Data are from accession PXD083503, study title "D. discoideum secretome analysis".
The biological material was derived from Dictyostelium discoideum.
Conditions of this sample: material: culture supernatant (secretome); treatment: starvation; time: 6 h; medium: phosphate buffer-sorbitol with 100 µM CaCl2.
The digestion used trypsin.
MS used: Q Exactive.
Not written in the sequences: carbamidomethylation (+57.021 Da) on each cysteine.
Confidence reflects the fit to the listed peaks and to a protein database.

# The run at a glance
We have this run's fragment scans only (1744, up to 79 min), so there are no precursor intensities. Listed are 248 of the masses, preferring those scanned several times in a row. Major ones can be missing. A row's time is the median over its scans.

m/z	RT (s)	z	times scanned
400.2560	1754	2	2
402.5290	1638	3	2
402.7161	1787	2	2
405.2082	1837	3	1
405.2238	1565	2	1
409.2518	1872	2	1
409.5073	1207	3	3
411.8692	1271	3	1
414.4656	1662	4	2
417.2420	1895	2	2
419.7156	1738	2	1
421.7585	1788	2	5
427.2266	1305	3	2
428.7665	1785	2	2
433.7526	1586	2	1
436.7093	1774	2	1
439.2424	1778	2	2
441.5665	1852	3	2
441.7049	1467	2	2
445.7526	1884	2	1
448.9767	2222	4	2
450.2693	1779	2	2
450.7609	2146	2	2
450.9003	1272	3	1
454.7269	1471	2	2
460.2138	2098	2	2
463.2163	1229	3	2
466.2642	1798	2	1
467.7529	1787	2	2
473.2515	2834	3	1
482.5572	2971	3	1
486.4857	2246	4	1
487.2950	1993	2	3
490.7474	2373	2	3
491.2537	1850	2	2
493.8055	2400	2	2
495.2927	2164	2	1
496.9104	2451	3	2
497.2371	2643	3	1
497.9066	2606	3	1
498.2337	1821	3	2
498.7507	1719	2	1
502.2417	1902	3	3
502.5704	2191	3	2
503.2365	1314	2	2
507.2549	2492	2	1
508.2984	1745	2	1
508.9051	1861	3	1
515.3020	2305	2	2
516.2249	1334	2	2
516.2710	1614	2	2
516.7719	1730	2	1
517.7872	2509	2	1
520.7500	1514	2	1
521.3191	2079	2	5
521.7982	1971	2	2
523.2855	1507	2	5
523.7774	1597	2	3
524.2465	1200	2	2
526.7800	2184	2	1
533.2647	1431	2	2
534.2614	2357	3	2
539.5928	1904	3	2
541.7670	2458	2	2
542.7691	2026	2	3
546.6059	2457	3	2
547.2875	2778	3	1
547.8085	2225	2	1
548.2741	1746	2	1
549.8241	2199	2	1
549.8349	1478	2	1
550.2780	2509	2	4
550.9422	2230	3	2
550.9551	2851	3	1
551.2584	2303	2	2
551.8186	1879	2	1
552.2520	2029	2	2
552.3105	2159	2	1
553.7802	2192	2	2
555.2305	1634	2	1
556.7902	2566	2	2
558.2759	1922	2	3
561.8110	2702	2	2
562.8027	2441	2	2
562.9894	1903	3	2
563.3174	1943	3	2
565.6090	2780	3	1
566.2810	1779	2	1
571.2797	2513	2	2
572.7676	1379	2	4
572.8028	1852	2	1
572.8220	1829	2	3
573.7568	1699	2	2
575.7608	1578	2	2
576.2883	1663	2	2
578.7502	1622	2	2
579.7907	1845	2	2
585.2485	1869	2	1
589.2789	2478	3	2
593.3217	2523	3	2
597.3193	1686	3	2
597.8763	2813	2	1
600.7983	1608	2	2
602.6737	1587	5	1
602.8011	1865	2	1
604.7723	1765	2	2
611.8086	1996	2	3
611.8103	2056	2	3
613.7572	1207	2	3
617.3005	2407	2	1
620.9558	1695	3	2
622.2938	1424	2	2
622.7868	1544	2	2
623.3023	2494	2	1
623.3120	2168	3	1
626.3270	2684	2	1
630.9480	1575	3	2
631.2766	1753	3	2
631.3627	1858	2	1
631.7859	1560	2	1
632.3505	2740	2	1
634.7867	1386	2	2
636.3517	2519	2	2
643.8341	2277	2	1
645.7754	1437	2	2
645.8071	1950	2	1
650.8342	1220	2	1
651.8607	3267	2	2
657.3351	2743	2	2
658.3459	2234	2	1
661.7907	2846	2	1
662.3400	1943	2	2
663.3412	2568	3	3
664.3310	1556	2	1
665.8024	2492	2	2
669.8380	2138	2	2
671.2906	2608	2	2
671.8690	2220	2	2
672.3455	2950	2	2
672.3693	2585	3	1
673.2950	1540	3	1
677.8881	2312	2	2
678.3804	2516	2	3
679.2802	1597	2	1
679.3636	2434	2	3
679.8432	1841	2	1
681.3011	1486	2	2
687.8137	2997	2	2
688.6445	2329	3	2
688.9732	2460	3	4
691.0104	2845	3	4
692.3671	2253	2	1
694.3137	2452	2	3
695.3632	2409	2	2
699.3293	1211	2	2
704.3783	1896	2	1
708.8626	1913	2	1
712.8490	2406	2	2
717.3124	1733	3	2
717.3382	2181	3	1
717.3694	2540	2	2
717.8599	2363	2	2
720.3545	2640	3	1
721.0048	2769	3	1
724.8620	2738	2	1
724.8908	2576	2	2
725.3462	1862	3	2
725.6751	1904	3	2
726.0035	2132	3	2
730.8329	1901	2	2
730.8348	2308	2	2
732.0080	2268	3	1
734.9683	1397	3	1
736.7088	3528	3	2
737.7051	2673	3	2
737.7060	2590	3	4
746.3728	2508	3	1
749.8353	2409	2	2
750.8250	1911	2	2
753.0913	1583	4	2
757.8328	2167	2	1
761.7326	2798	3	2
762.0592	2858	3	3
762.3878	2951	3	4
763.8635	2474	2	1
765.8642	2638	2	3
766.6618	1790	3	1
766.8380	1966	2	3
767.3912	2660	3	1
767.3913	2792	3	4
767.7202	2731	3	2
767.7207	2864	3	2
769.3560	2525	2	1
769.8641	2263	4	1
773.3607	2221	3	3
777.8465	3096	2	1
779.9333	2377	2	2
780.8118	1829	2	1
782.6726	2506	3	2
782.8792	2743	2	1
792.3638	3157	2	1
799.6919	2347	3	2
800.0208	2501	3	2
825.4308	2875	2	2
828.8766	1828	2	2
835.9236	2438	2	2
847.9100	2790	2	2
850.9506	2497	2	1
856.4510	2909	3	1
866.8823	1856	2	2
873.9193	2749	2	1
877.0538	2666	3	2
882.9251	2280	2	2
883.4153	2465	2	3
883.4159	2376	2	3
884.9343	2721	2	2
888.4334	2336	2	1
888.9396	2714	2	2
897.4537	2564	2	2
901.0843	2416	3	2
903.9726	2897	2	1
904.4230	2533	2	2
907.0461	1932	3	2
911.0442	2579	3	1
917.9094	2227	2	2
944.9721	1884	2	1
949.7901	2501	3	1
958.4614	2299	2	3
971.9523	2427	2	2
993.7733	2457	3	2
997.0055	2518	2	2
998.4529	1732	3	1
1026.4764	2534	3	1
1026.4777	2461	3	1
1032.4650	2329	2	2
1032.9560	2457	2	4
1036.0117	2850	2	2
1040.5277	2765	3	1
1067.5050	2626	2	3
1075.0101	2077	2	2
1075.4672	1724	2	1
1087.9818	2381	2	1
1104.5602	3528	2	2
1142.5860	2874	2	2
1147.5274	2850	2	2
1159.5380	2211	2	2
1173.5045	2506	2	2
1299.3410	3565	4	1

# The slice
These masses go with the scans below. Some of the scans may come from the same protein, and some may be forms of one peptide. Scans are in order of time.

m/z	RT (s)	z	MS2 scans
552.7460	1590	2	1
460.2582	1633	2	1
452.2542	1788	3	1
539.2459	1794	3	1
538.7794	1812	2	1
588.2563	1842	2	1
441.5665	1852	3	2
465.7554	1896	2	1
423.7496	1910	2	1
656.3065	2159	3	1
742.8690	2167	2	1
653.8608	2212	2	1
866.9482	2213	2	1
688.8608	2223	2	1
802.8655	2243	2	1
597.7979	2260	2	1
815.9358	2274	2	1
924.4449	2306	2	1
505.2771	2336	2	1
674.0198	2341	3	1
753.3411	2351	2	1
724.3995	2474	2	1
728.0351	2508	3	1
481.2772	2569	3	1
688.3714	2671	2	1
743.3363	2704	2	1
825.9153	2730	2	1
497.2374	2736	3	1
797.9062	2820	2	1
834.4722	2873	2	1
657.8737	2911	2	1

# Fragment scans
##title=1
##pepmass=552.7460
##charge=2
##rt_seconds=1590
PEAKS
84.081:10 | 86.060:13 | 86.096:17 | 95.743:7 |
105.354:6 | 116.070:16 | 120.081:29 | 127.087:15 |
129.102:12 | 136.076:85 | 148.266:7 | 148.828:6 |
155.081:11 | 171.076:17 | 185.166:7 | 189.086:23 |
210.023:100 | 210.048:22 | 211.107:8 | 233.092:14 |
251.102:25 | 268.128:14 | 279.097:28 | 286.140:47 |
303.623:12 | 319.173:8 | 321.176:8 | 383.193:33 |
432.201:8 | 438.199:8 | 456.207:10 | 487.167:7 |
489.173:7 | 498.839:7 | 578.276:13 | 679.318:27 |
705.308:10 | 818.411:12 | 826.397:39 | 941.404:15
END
Assigned peaks: y3 321.18; y5 578.28; y6 679.32; y7 826.40; y8 941.40; b2 279.10; y1-H2O 129.10; y4-NH3 432.20; a2 251.10; imm K-NH3 84.08; imm F 120.08; imm Y 136.08
Proposed sequence: YDFTEQSSK (confidence 0.99)

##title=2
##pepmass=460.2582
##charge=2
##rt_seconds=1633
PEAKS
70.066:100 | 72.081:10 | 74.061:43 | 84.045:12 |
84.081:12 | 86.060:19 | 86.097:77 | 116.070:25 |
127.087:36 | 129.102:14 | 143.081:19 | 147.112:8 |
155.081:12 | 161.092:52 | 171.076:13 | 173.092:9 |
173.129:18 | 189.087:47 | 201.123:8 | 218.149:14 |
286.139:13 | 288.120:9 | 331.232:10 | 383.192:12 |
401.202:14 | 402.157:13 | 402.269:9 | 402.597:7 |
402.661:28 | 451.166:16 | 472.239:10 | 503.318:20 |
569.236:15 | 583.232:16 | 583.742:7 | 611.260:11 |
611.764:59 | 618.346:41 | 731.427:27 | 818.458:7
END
Assigned peaks: y1 147.11; y2 218.15; y3 331.23; y4 402.27; y5 503.32; y6 618.35; y7 731.43; y8 818.46; b2 189.09; y1-H2O 129.10; y2-NH3 201.12; b2-H2O 171.08; a1 74.06; a2 161.09; int. TA-H2O 155.08; int. TA 173.09; int. DTA 288.12; int. IDTA 401.20; imm K-NH3 84.08; imm L/I 86.10
Proposed sequence: TSIDTALAK (confidence 0.99)

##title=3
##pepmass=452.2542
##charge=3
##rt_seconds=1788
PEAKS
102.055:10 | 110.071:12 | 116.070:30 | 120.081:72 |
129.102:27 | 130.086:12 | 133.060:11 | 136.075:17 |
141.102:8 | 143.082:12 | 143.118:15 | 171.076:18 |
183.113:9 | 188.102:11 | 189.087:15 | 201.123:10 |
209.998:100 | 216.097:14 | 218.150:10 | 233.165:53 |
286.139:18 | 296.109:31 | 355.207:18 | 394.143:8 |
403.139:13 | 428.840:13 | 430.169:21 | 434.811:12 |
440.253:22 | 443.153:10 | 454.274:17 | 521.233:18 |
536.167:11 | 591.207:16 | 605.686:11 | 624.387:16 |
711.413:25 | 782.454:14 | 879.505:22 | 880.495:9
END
Assigned peaks: y2 218.15; y3 355.21; y4 454.27; y6 624.39; y7 711.41; y8 782.45; y9 879.51; y9 2+ 440.25; y1-H2O 129.10; y1-NH3 130.09; y2-NH3 201.12; a2 233.17; int. ASG 216.10; imm H 110.07; imm F 120.08
Proposed sequence: FINTPASGIVHAK (confidence 0.99)

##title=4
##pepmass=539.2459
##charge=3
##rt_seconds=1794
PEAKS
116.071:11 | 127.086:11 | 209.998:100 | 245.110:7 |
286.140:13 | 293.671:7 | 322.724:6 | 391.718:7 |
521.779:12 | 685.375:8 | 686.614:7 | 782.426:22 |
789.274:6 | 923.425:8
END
Assigned peaks: y5 685.38; y6 782.43; y6 2+ 391.72
Proposed sequence: MGSDDDNVPPYHLR (confidence 0.60)

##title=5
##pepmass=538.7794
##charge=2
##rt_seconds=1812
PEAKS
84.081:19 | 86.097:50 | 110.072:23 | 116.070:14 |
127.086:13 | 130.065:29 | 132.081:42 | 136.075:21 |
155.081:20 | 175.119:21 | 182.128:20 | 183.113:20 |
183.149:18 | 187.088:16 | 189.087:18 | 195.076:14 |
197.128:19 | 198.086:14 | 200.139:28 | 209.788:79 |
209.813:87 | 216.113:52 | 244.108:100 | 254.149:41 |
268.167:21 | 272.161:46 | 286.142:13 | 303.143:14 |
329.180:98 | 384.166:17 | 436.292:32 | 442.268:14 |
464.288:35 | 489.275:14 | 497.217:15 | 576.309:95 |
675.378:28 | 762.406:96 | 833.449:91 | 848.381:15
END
Assigned peaks: y1 175.12; y4 489.28; y5 576.31; y6 675.38; y7 762.41; y8 833.45; b2 244.11; b4-H2O 384.17; a2 216.11
Proposed sequence: GWASVSSQVR (confidence 0.95)

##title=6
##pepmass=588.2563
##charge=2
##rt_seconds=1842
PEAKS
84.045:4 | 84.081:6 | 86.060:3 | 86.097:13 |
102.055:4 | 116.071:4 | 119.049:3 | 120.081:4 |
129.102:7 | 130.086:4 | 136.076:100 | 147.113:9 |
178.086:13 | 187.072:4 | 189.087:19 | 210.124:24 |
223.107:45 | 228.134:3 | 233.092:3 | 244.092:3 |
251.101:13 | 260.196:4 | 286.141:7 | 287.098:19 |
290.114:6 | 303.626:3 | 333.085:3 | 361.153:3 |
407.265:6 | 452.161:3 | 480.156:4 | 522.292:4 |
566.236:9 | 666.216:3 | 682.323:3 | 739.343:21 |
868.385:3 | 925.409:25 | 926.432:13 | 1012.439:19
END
Assigned peaks: y1 147.11; y2 260.20; y3 407.27; y4 522.29; y5 682.32; y6 739.34; y7 868.39; y8 925.41; y9 1012.44; b2 251.10; y1-H2O 129.10; y1-NH3 130.09; b2-H2O 233.09; b3-H2O 290.11; a2 223.11; int. GE 187.07; int. GEG 244.09; int. GCD 333.09; int. GCDF 480.16; imm E-H2O 84.05; imm K-NH3 84.08; imm L/I 86.10; imm E 102.06; imm F 120.08; imm Y 136.08
Proposed sequence: YSGEGCDFIK (confidence 0.99)

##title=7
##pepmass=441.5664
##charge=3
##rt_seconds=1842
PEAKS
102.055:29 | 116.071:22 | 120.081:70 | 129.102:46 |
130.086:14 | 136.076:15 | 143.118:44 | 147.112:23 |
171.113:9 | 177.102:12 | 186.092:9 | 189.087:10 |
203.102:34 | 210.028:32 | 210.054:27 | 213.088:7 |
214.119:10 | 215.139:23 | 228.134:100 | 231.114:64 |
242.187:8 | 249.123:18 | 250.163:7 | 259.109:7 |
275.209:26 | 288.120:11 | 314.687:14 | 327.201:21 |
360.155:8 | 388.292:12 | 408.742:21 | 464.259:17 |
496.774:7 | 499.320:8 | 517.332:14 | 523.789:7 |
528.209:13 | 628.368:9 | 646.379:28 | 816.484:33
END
Assigned peaks: y1 147.11; y2 275.21; y3 388.29; y4 517.33; y5 646.38; y7 816.48; y7 2+ 408.74; y9 2+ 523.79; y1-H2O 129.10; y1-NH3 130.09; y4-H2O 499.32; y4-H2O 2+ 250.16; y5-H2O 628.37; y5-H2O 2+ 314.69; y8-H2O 2+ 464.26; b2-H2O 259.11; b3-H2O 360.16; a1 102.06; a2 249.12; int. GL-CO 143.12; int. GL 171.11; int. IK 242.19; int. TEG 288.12; imm F 120.08
Proposed sequence: EFTEGLEEIKK (confidence 0.99)

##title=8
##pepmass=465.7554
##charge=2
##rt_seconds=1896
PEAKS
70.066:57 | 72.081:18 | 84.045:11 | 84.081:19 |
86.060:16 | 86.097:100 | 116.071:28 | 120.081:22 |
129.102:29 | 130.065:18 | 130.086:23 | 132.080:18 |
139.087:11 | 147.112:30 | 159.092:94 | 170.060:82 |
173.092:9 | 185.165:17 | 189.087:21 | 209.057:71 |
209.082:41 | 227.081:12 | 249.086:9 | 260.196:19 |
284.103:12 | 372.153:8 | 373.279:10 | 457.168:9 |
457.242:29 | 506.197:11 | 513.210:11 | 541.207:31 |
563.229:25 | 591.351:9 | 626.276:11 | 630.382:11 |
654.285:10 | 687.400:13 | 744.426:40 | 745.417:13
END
Assigned peaks: y1 147.11; y2 260.20; y3 373.28; y6 630.38; y7 687.40; y8 744.43; y1-H2O 129.10; y1-NH3 130.09; precursor-NH3 2+ 457.24; imm E-H2O 84.05; imm K-NH3 84.08; imm L/I 86.10; imm W 159.09
Proposed sequence: WGGAGEIIK (confidence 0.99)

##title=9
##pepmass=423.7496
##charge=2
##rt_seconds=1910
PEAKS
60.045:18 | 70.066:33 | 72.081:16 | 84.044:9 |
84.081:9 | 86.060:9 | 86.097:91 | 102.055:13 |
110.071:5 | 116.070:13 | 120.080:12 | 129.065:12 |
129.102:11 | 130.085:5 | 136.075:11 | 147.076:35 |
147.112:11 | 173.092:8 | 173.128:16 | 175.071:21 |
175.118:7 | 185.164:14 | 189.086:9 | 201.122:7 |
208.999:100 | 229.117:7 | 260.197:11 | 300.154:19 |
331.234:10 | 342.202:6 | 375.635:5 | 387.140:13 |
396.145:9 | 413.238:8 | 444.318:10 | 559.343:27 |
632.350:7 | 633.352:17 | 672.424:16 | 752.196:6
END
Assigned peaks: y1 147.11; y2 260.20; y3 331.23; y4 444.32; y5 559.34; y6 672.42; b2 175.07; y1-H2O 129.10; y1-NH3 130.09; a1 60.05; a2 147.08; int. DLA 300.15; int. IDL 342.20; int. IDLA 413.24; imm K-NH3 84.08; imm L/I 86.10
Proposed sequence: SSIDLALK (confidence 0.95)

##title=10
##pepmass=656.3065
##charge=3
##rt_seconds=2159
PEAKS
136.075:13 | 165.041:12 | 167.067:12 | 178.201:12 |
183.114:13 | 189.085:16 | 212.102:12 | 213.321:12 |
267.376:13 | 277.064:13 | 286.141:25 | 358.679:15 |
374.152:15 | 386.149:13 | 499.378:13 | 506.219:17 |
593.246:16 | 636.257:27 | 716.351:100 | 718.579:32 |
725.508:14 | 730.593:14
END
Assigned peaks: y4 506.22; y6 716.35; y6 2+ 358.68; b3 374.15; int. PCQ 386.15
Proposed sequence: VNCPAPNPCQIPLGCNR (confidence 0.60)

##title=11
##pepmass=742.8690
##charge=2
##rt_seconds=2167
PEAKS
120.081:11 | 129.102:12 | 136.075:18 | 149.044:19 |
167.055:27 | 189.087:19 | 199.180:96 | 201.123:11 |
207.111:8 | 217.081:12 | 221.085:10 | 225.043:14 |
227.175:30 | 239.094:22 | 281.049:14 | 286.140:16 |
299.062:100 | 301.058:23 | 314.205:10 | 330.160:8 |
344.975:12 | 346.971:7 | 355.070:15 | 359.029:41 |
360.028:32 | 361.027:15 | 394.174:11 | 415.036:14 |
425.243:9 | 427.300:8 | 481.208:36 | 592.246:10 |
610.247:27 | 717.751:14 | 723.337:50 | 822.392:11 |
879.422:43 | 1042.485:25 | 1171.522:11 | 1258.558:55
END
Assigned peaks: y3 394.17; y4 481.21; y5 610.25; y6 723.34; y7 822.39; y8 879.42; y9 1042.49; y10 1171.52; y11 1258.56; b2 227.18; b3 314.21; y1-H2O 129.10; y5-H2O 592.25; b4-H2O 425.24; a2 199.18; int. SE-CO 189.09; int. IS 201.12; int. SE 217.08; imm Y 136.08
Proposed sequence: IISEYGVIESCSK (confidence 0.99)

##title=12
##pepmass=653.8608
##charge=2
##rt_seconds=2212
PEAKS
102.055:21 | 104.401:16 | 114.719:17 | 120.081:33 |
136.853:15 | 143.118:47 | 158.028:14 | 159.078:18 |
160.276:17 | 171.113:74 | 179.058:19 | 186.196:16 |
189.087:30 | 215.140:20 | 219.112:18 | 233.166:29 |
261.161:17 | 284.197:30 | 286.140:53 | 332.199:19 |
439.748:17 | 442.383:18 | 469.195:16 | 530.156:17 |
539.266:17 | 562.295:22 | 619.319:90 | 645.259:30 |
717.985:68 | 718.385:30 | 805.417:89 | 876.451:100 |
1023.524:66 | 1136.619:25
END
Assigned peaks: y5 562.30; y6 619.32; y7 718.39; y8 805.42; y9 876.45; y10 1023.52; y11 1136.62; b2 171.11; b3 284.20; a2 143.12; int. AS 159.08; int. FA 219.11; int. LF-CO 233.17; int. LF 261.16; int. LFA 332.20; imm F 120.08
Proposed sequence: AVLFASVGTTGQR (confidence 0.99)

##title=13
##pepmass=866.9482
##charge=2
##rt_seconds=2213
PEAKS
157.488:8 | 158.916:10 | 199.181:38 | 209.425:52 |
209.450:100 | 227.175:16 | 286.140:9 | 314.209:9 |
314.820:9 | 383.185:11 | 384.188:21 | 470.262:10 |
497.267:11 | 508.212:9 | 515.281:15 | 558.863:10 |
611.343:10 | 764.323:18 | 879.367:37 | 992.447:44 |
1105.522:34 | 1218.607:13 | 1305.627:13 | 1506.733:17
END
Assigned peaks: y4 508.21; y6 764.32; y7 879.37; y8 992.45; y9 1105.52; y10 1218.61; y11 1305.63; y13 1506.73; b2 227.18; b3 314.21; b5 515.28; b5-H2O 497.27; b6-NH3 611.34; a2 199.18; int. ILDQ 470.26
Proposed sequence: IISNSLILDQQCSNK (confidence 0.99)

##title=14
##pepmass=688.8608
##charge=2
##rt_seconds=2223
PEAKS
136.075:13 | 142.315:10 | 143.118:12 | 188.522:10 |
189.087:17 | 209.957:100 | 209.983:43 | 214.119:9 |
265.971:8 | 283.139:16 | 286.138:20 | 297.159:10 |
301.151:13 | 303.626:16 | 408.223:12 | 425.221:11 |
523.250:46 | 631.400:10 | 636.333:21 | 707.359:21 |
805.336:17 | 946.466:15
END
Assigned peaks: y3 408.22; y4 523.25; y5 636.33; b3 214.12; b4 301.15; y8-NH3 946.47; b4-H2O 283.14
Proposed sequence: GGVSIQQAIN(deam)NFK (confidence 0.95)

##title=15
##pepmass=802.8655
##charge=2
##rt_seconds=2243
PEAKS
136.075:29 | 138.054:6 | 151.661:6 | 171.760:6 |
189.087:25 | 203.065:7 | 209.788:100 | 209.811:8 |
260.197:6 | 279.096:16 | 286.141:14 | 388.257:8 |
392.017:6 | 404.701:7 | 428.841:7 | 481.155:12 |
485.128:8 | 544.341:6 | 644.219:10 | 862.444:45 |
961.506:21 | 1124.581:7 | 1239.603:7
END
Assigned peaks: y2 260.20; y3 388.26; y5 544.34; y8 862.44; y9 961.51; y10 1124.58; y11 1239.60; b2 203.07; b4 481.16; b5 644.22; int. DY 279.10; imm Y 136.08
Proposed sequence: SDYDYVGTCGVQIK (confidence 0.99)

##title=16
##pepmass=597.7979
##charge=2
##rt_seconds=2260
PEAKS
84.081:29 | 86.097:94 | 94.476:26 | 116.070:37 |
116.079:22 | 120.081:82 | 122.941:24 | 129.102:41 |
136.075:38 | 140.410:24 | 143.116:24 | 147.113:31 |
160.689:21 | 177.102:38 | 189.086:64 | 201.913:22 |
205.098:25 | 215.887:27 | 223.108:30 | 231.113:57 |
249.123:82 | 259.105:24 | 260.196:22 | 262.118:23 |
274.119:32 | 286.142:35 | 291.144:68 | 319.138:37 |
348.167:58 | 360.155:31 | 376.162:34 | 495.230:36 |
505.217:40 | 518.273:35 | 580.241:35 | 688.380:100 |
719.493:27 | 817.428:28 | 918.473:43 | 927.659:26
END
Compared with scan 7, this peptide measures about 128.10 Da lighter. Recurring here: scan 7's y1. Shifted by that mass: scan 7's y3 to 260.20 (y2 here), y5 to 518.27 (y4 here), y7 to 688.38 (y6 here).
Assigned peaks: y1 147.11; y2 260.20; y4 518.27; y6 688.38; y7 817.43; y8 918.47; y1-H2O 129.10; b2-H2O 259.11; b3-H2O 360.16; a2 249.12; imm K-NH3 84.08; imm L/I 86.10; imm F 120.08
Proposed sequence: EFTEGLEEIK (confidence 0.98)

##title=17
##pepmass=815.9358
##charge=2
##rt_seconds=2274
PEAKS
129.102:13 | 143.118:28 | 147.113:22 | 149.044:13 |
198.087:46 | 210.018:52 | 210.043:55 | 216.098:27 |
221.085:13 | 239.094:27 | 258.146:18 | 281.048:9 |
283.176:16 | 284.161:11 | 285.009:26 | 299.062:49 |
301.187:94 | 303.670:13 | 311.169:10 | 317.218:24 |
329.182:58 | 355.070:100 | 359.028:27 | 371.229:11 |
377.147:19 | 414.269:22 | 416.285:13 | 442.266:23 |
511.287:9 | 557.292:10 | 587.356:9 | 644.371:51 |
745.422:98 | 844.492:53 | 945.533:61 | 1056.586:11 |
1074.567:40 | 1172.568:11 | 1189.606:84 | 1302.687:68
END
Assigned peaks: y1 147.11; y3 317.22; y4 416.29; y6 587.36; y7 644.37; y8 745.42; y9 844.49; y10 945.53; y11 1074.57; y12 1189.61; y13 1302.69; b3 216.10; b4 329.18; b5 442.27; b6 557.29; y1-H2O 129.10; y12-NH3 1172.57; b3-H2O 198.09; b4-H2O 311.17; a4 301.19; a5 414.27; int. SGI 258.15; int. SGIL 371.23
Proposed sequence: ASGILDETVTGGNVAVK (confidence 0.99)

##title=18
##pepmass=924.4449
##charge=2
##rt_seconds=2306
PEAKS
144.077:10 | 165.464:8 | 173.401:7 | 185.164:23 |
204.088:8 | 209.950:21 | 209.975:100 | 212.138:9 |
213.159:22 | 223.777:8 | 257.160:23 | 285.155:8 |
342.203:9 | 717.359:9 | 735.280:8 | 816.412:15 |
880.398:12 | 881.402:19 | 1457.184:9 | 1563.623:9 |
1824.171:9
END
Assigned peaks: y6 717.36; y7 816.41; b2 213.16; b3 342.20; a2 185.16
Proposed sequence: LVEYYSNYVNNDNIK (confidence 0.90)

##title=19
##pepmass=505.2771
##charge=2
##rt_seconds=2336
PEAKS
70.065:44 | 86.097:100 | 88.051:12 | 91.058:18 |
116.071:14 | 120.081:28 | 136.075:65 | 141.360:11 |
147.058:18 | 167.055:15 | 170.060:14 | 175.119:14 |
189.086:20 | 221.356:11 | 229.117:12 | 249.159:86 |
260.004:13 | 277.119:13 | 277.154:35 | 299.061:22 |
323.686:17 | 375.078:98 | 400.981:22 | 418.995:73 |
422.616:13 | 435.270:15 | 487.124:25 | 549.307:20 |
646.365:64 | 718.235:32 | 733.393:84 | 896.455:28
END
Assigned peaks: y1 175.12; y3 435.27; y4 549.31; y5 646.37; y5 2+ 323.69; y6 733.39; y7 896.46; b2 277.15; a2 249.16; imm P 70.07; imm L/I 86.10; imm F 120.08; imm Y 136.08
Proposed sequence: LYSPNFLR (confidence 0.99)

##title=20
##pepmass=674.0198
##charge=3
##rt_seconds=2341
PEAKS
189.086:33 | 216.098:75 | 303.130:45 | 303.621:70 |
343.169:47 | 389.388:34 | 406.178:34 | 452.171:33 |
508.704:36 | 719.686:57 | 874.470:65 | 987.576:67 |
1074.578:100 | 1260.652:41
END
Assigned peaks: y7 874.47; y8 987.58; y9 1074.58; y10 1260.65; b2 216.10; b3 303.13
Proposed sequence: TNSLSSGIWSLQTENVKR (confidence 0.90)

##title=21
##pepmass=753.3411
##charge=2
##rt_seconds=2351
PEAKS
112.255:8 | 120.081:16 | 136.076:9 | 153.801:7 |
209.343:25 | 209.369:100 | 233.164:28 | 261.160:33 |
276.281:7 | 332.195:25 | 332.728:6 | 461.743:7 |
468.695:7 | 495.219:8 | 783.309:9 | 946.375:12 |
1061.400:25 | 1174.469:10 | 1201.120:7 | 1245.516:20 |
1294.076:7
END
Assigned peaks: y4 495.22; y6 783.31; y7 946.38; y8 1061.40; y9 1174.47; y10 1245.52; b2 261.16; b3 332.20; a2 233.16; imm F 120.08; imm Y 136.08
Proposed sequence: LFAIDYCQTCSK (confidence 0.99)

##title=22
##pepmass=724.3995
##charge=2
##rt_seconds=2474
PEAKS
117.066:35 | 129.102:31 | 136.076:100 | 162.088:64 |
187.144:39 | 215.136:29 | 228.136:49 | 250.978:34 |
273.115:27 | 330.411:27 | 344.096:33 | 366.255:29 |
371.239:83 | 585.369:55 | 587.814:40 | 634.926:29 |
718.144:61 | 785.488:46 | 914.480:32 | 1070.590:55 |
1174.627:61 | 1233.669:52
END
Assigned peaks: y3 371.24; y5 585.37; y7 785.49; y10 1070.59; y11 1233.67; b2 215.14; b11 1174.63; a2 187.14; imm Y 136.08
Proposed sequence: LTYNGNSITLPVR (confidence 0.99)

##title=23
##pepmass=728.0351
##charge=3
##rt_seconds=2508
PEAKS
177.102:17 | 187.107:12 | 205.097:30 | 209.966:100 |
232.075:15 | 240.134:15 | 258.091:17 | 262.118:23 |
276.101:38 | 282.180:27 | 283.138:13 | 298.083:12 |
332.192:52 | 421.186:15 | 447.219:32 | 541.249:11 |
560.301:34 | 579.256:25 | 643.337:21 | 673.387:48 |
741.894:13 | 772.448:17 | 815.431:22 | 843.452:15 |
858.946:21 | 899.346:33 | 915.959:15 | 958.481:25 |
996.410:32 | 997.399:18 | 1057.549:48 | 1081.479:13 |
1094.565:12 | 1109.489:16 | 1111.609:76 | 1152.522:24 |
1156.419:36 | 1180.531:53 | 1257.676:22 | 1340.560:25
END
Assigned peaks: y3 332.19; y4 447.22; y5 560.30; y6 673.39; y7 772.45; y10 1111.61; y13 2+ 741.89; y14 2+ 815.43; y15 2+ 858.95; b2 205.10; a2 177.10
Proposed sequence: FGFNSFNEKPNQVIIDGQK (confidence 0.99)

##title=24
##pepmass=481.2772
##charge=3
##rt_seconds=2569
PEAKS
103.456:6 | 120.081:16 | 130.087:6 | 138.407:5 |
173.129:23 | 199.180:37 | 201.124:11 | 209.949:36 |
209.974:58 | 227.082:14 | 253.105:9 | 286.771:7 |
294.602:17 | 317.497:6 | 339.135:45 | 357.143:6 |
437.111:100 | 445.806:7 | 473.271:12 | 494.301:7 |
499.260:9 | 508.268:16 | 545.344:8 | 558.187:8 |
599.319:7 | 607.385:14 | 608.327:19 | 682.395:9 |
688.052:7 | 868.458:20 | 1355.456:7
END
Assigned peaks: y5 545.34; y6 682.40; y8 868.46; y9 2+ 508.27; y11 2+ 608.33; y9-H2O 2+ 499.26; y11-H2O 2+ 599.32; a2 199.18; imm F 120.08
Proposed sequence: IISLFGEHTIVGR (confidence 0.90)

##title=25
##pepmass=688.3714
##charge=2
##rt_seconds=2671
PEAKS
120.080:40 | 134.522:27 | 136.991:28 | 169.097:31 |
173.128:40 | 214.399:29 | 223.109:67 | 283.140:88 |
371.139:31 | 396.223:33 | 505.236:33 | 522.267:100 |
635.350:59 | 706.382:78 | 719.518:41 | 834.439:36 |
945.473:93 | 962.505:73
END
Assigned peaks: y4 522.27; y5 635.35; y6 706.38; y7 834.44; y8 962.51; y4-NH3 505.24; y8-NH3 945.47; b4-H2O 283.14; b5-H2O 396.22; imm F 120.08
Proposed sequence: GGVSIQQAINNFK (confidence 0.90)

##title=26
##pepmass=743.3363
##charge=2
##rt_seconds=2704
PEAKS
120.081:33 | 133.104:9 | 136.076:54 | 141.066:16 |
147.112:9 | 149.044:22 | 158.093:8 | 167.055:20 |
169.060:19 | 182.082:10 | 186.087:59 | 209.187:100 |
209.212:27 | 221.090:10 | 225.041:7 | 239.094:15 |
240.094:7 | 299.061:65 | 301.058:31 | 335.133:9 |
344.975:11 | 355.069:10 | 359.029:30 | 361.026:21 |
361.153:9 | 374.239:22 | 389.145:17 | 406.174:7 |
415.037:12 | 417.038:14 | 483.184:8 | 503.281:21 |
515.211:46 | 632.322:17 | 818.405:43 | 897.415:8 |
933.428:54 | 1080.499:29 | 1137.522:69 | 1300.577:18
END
Assigned peaks: y1 147.11; y4 374.24; y5 503.28; y6 632.32; y7 818.41; y8 933.43; y9 1080.50; y10 1137.52; y11 1300.58; b2 186.09; b4 406.17; b2-NH3 169.06; b4-NH3 389.15; a2 158.09; int. YG 221.09; int. NYG 335.13; int. YGFD 483.18; imm F 120.08; imm Y 136.08
Proposed sequence: ANYGFDWEEGGIK (confidence 0.99)

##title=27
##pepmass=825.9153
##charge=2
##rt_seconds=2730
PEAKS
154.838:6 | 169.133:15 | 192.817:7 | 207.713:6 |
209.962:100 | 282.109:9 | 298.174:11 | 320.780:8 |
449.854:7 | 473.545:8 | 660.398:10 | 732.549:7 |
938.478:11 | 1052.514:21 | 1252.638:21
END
Assigned peaks: y6 660.40; y8 938.48; y9 1052.51; y11 1252.64; b3-H2O 282.11; int. PVT 298.17
Proposed sequence: DSPVTVNYDITGLEK (confidence 0.90)

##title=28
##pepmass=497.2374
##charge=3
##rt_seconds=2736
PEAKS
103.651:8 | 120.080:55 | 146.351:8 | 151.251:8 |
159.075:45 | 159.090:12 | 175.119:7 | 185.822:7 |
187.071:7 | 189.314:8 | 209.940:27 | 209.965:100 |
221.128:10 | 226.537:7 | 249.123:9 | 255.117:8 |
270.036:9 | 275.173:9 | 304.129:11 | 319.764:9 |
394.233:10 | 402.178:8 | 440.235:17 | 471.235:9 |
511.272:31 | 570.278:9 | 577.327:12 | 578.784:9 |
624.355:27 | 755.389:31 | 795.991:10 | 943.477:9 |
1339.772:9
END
Assigned peaks: none made
Proposed sequence: no confident match

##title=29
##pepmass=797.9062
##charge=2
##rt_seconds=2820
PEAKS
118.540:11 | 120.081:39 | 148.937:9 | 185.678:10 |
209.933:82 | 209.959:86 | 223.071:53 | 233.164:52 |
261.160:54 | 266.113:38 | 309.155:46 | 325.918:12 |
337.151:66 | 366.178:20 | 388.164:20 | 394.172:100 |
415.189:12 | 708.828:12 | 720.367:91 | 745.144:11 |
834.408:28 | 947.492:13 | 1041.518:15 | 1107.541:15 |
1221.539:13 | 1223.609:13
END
Assigned peaks: y7 720.37; y8 834.41; y9 947.49; b2 261.16; a2 233.16; int. INC 388.16; imm F 120.08
Proposed sequence: FLINCLNPGSFQGK (confidence 0.90)

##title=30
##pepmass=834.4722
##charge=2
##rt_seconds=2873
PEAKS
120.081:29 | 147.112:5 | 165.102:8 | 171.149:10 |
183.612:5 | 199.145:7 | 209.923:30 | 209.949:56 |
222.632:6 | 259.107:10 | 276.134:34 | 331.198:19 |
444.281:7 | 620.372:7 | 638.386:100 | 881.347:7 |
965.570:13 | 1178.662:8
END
Assigned peaks: y1 147.11; y4 444.28; y6 638.39; y9 965.57; b2 276.13; y6-H2O 620.37; b2-NH3 259.11; int. VV-CO 171.15; int. VV 199.15; imm F 120.08
Proposed sequence: FQITNVVLDPPTPVK (confidence 0.90)

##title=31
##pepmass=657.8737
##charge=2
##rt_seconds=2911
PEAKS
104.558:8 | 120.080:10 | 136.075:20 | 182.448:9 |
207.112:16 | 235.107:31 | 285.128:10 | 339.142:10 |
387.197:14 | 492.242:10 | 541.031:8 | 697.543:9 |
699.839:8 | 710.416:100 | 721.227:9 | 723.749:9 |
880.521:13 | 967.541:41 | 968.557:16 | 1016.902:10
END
Assigned peaks: y3 387.20; y6 710.42; y8 880.52; b2 235.11; b5 492.24; a2 207.11; imm Y 136.08
Proposed sequence: YAISGIPLLPDR (confidence 0.99)

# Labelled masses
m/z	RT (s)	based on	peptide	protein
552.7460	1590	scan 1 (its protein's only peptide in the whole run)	YDFTEQSSK	Uncharacterized protein (Q86JG4) (rests on one peptide)
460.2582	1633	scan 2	TSIDTALAK	Fungal lipase-type domain-containing protein (Q55D81)
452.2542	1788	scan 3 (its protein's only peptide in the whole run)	FINTPASGIVHAK	pscA (rests on one peptide)
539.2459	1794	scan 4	MGSDDDNVPPYHLR (uncertain)	Peptidase S9 prolyl oligopeptidase catalytic domain-containing protein (Q54VS8), if the peptide is right
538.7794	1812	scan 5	GWASVSSQVR	Fungal lipase-type domain-containing protein (Q55D81)
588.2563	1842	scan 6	YSGEGCDFIK	EGF-like domain-containing protein (Q551V5)
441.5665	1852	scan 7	EFTEGLEEIKK	DDB_G0276821
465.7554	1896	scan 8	WGGAGEIIK	DDB_G0276821
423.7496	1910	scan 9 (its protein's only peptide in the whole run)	SSIDLALK	Fungal lipase-type domain-containing protein (Q8MYE7) (rests on one peptide)
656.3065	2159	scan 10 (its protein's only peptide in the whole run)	VNCPAPNPCQIPLGCNR (uncertain)	Uncharacterized protein (Q55BT6), if the peptide is right (rests on one peptide)
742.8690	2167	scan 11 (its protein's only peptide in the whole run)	IISEYGVIESCSK	DDB_G0274609 (rests on one peptide)
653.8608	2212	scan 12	AVLFASVGTTGQR	DDB_G0276821
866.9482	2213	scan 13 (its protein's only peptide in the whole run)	IISNSLILDQQCSNK	alyD-1 (rests on one peptide)
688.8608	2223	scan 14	GGVSIQQAIN(deam)NFK	Peptidase S9 prolyl oligopeptidase catalytic domain-containing protein (Q54VS8)
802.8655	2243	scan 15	SDYDYVGTCGVQIK	EGF-like domain-containing protein (Q551V5)
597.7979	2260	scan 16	EFTEGLEEIK	DDB_G0276821
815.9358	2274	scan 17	ASGILDETVTGGNVAVK	DDB_G0278295
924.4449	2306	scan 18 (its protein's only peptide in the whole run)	LVEYYSNYVNNDNIK	phaZ (rests on one peptide)
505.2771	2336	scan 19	LYSPNFLR	Peptidase S9 prolyl oligopeptidase catalytic domain-containing protein (Q54VS8)
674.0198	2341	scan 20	TNSLSSGIWSLQTENVKR	Peptidase S9 prolyl oligopeptidase catalytic domain-containing protein (Q54VS8)
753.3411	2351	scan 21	LFAIDYCQTCSK	EGF-like domain-containing protein (Q551V5)
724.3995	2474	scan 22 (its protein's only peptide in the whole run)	LTYNGNSITLPVR	SRCR domain-containing protein (Q54PL6) (rests on one peptide)
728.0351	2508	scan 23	FGFNSFNEKPNQVIIDGQK	Peptidase S9 prolyl oligopeptidase catalytic domain-containing protein (Q54VS8)
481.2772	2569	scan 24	IISLFGEHTIVGR	sodA
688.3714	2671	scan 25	GGVSIQQAINNFK	Peptidase S9 prolyl oligopeptidase catalytic domain-containing protein (Q54VS8)
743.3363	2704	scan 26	ANYGFDWEEGGIK	Peptidase S9 prolyl oligopeptidase catalytic domain-containing protein (Q54VS8)
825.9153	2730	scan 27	DSPVTVNYDITGLEK	sodA
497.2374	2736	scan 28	unknown	-
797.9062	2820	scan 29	FLINCLNPGSFQGK	Peptidase S9 prolyl oligopeptidase catalytic domain-containing protein (Q54VS8)
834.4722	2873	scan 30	FQITNVVLDPPTPVK	DDB_G0278295
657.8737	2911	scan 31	YAISGIPLLPDR	Peptidase S9 prolyl oligopeptidase catalytic domain-containing protein (Q54VS8)

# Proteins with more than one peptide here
- Scans 2 and 5: 2 peptides of Fungal lipase-type domain-containing protein (DDB_G0270934, Q55D81). These scans cover residues 137-155 of its 287 residues.
- Scans 6, 15 and 21: 3 peptides of EGF-like domain-containing protein (DDB_G0276309, Q551V5). These scans cover residues 134-159 and 449-458 of its 722 residues.
- Scans 7, 8, 12 and 16: 4 peptides of Putative aldehyde dehydrogenase family 7 member A1 homolog (DDB_G0276821, P83401). These scans cover residues 28-36, 287-299 and 350-360 of its 509 residues.
- Scans 14, 19, 20, 23, 25, 26, 29 and 31: 7 peptides of Peptidase S9 prolyl oligopeptidase catalytic domain-containing protein (DDB_G0280159, Q54VS8). These scans cover residues 381-393, 462-469, 565-603 and 612-648 of its 908 residues. Scan 4 may belong here too.
- Scans 17 and 30: 2 peptides of Putative phosphatidylglycerol/phosphatidylinositol transfer protein DDB_G0278295 (DDB_G0278295, Q54YD2). These scans cover residues 32-46 and 54-70 of its 141 residues.
- Scans 24 and 27: 2 peptides of Superoxide dismutase [Cu-Zn] 1 (sodA, Q55GQ5). These scans cover residues 26-40 and 103-115 of its 153 residues.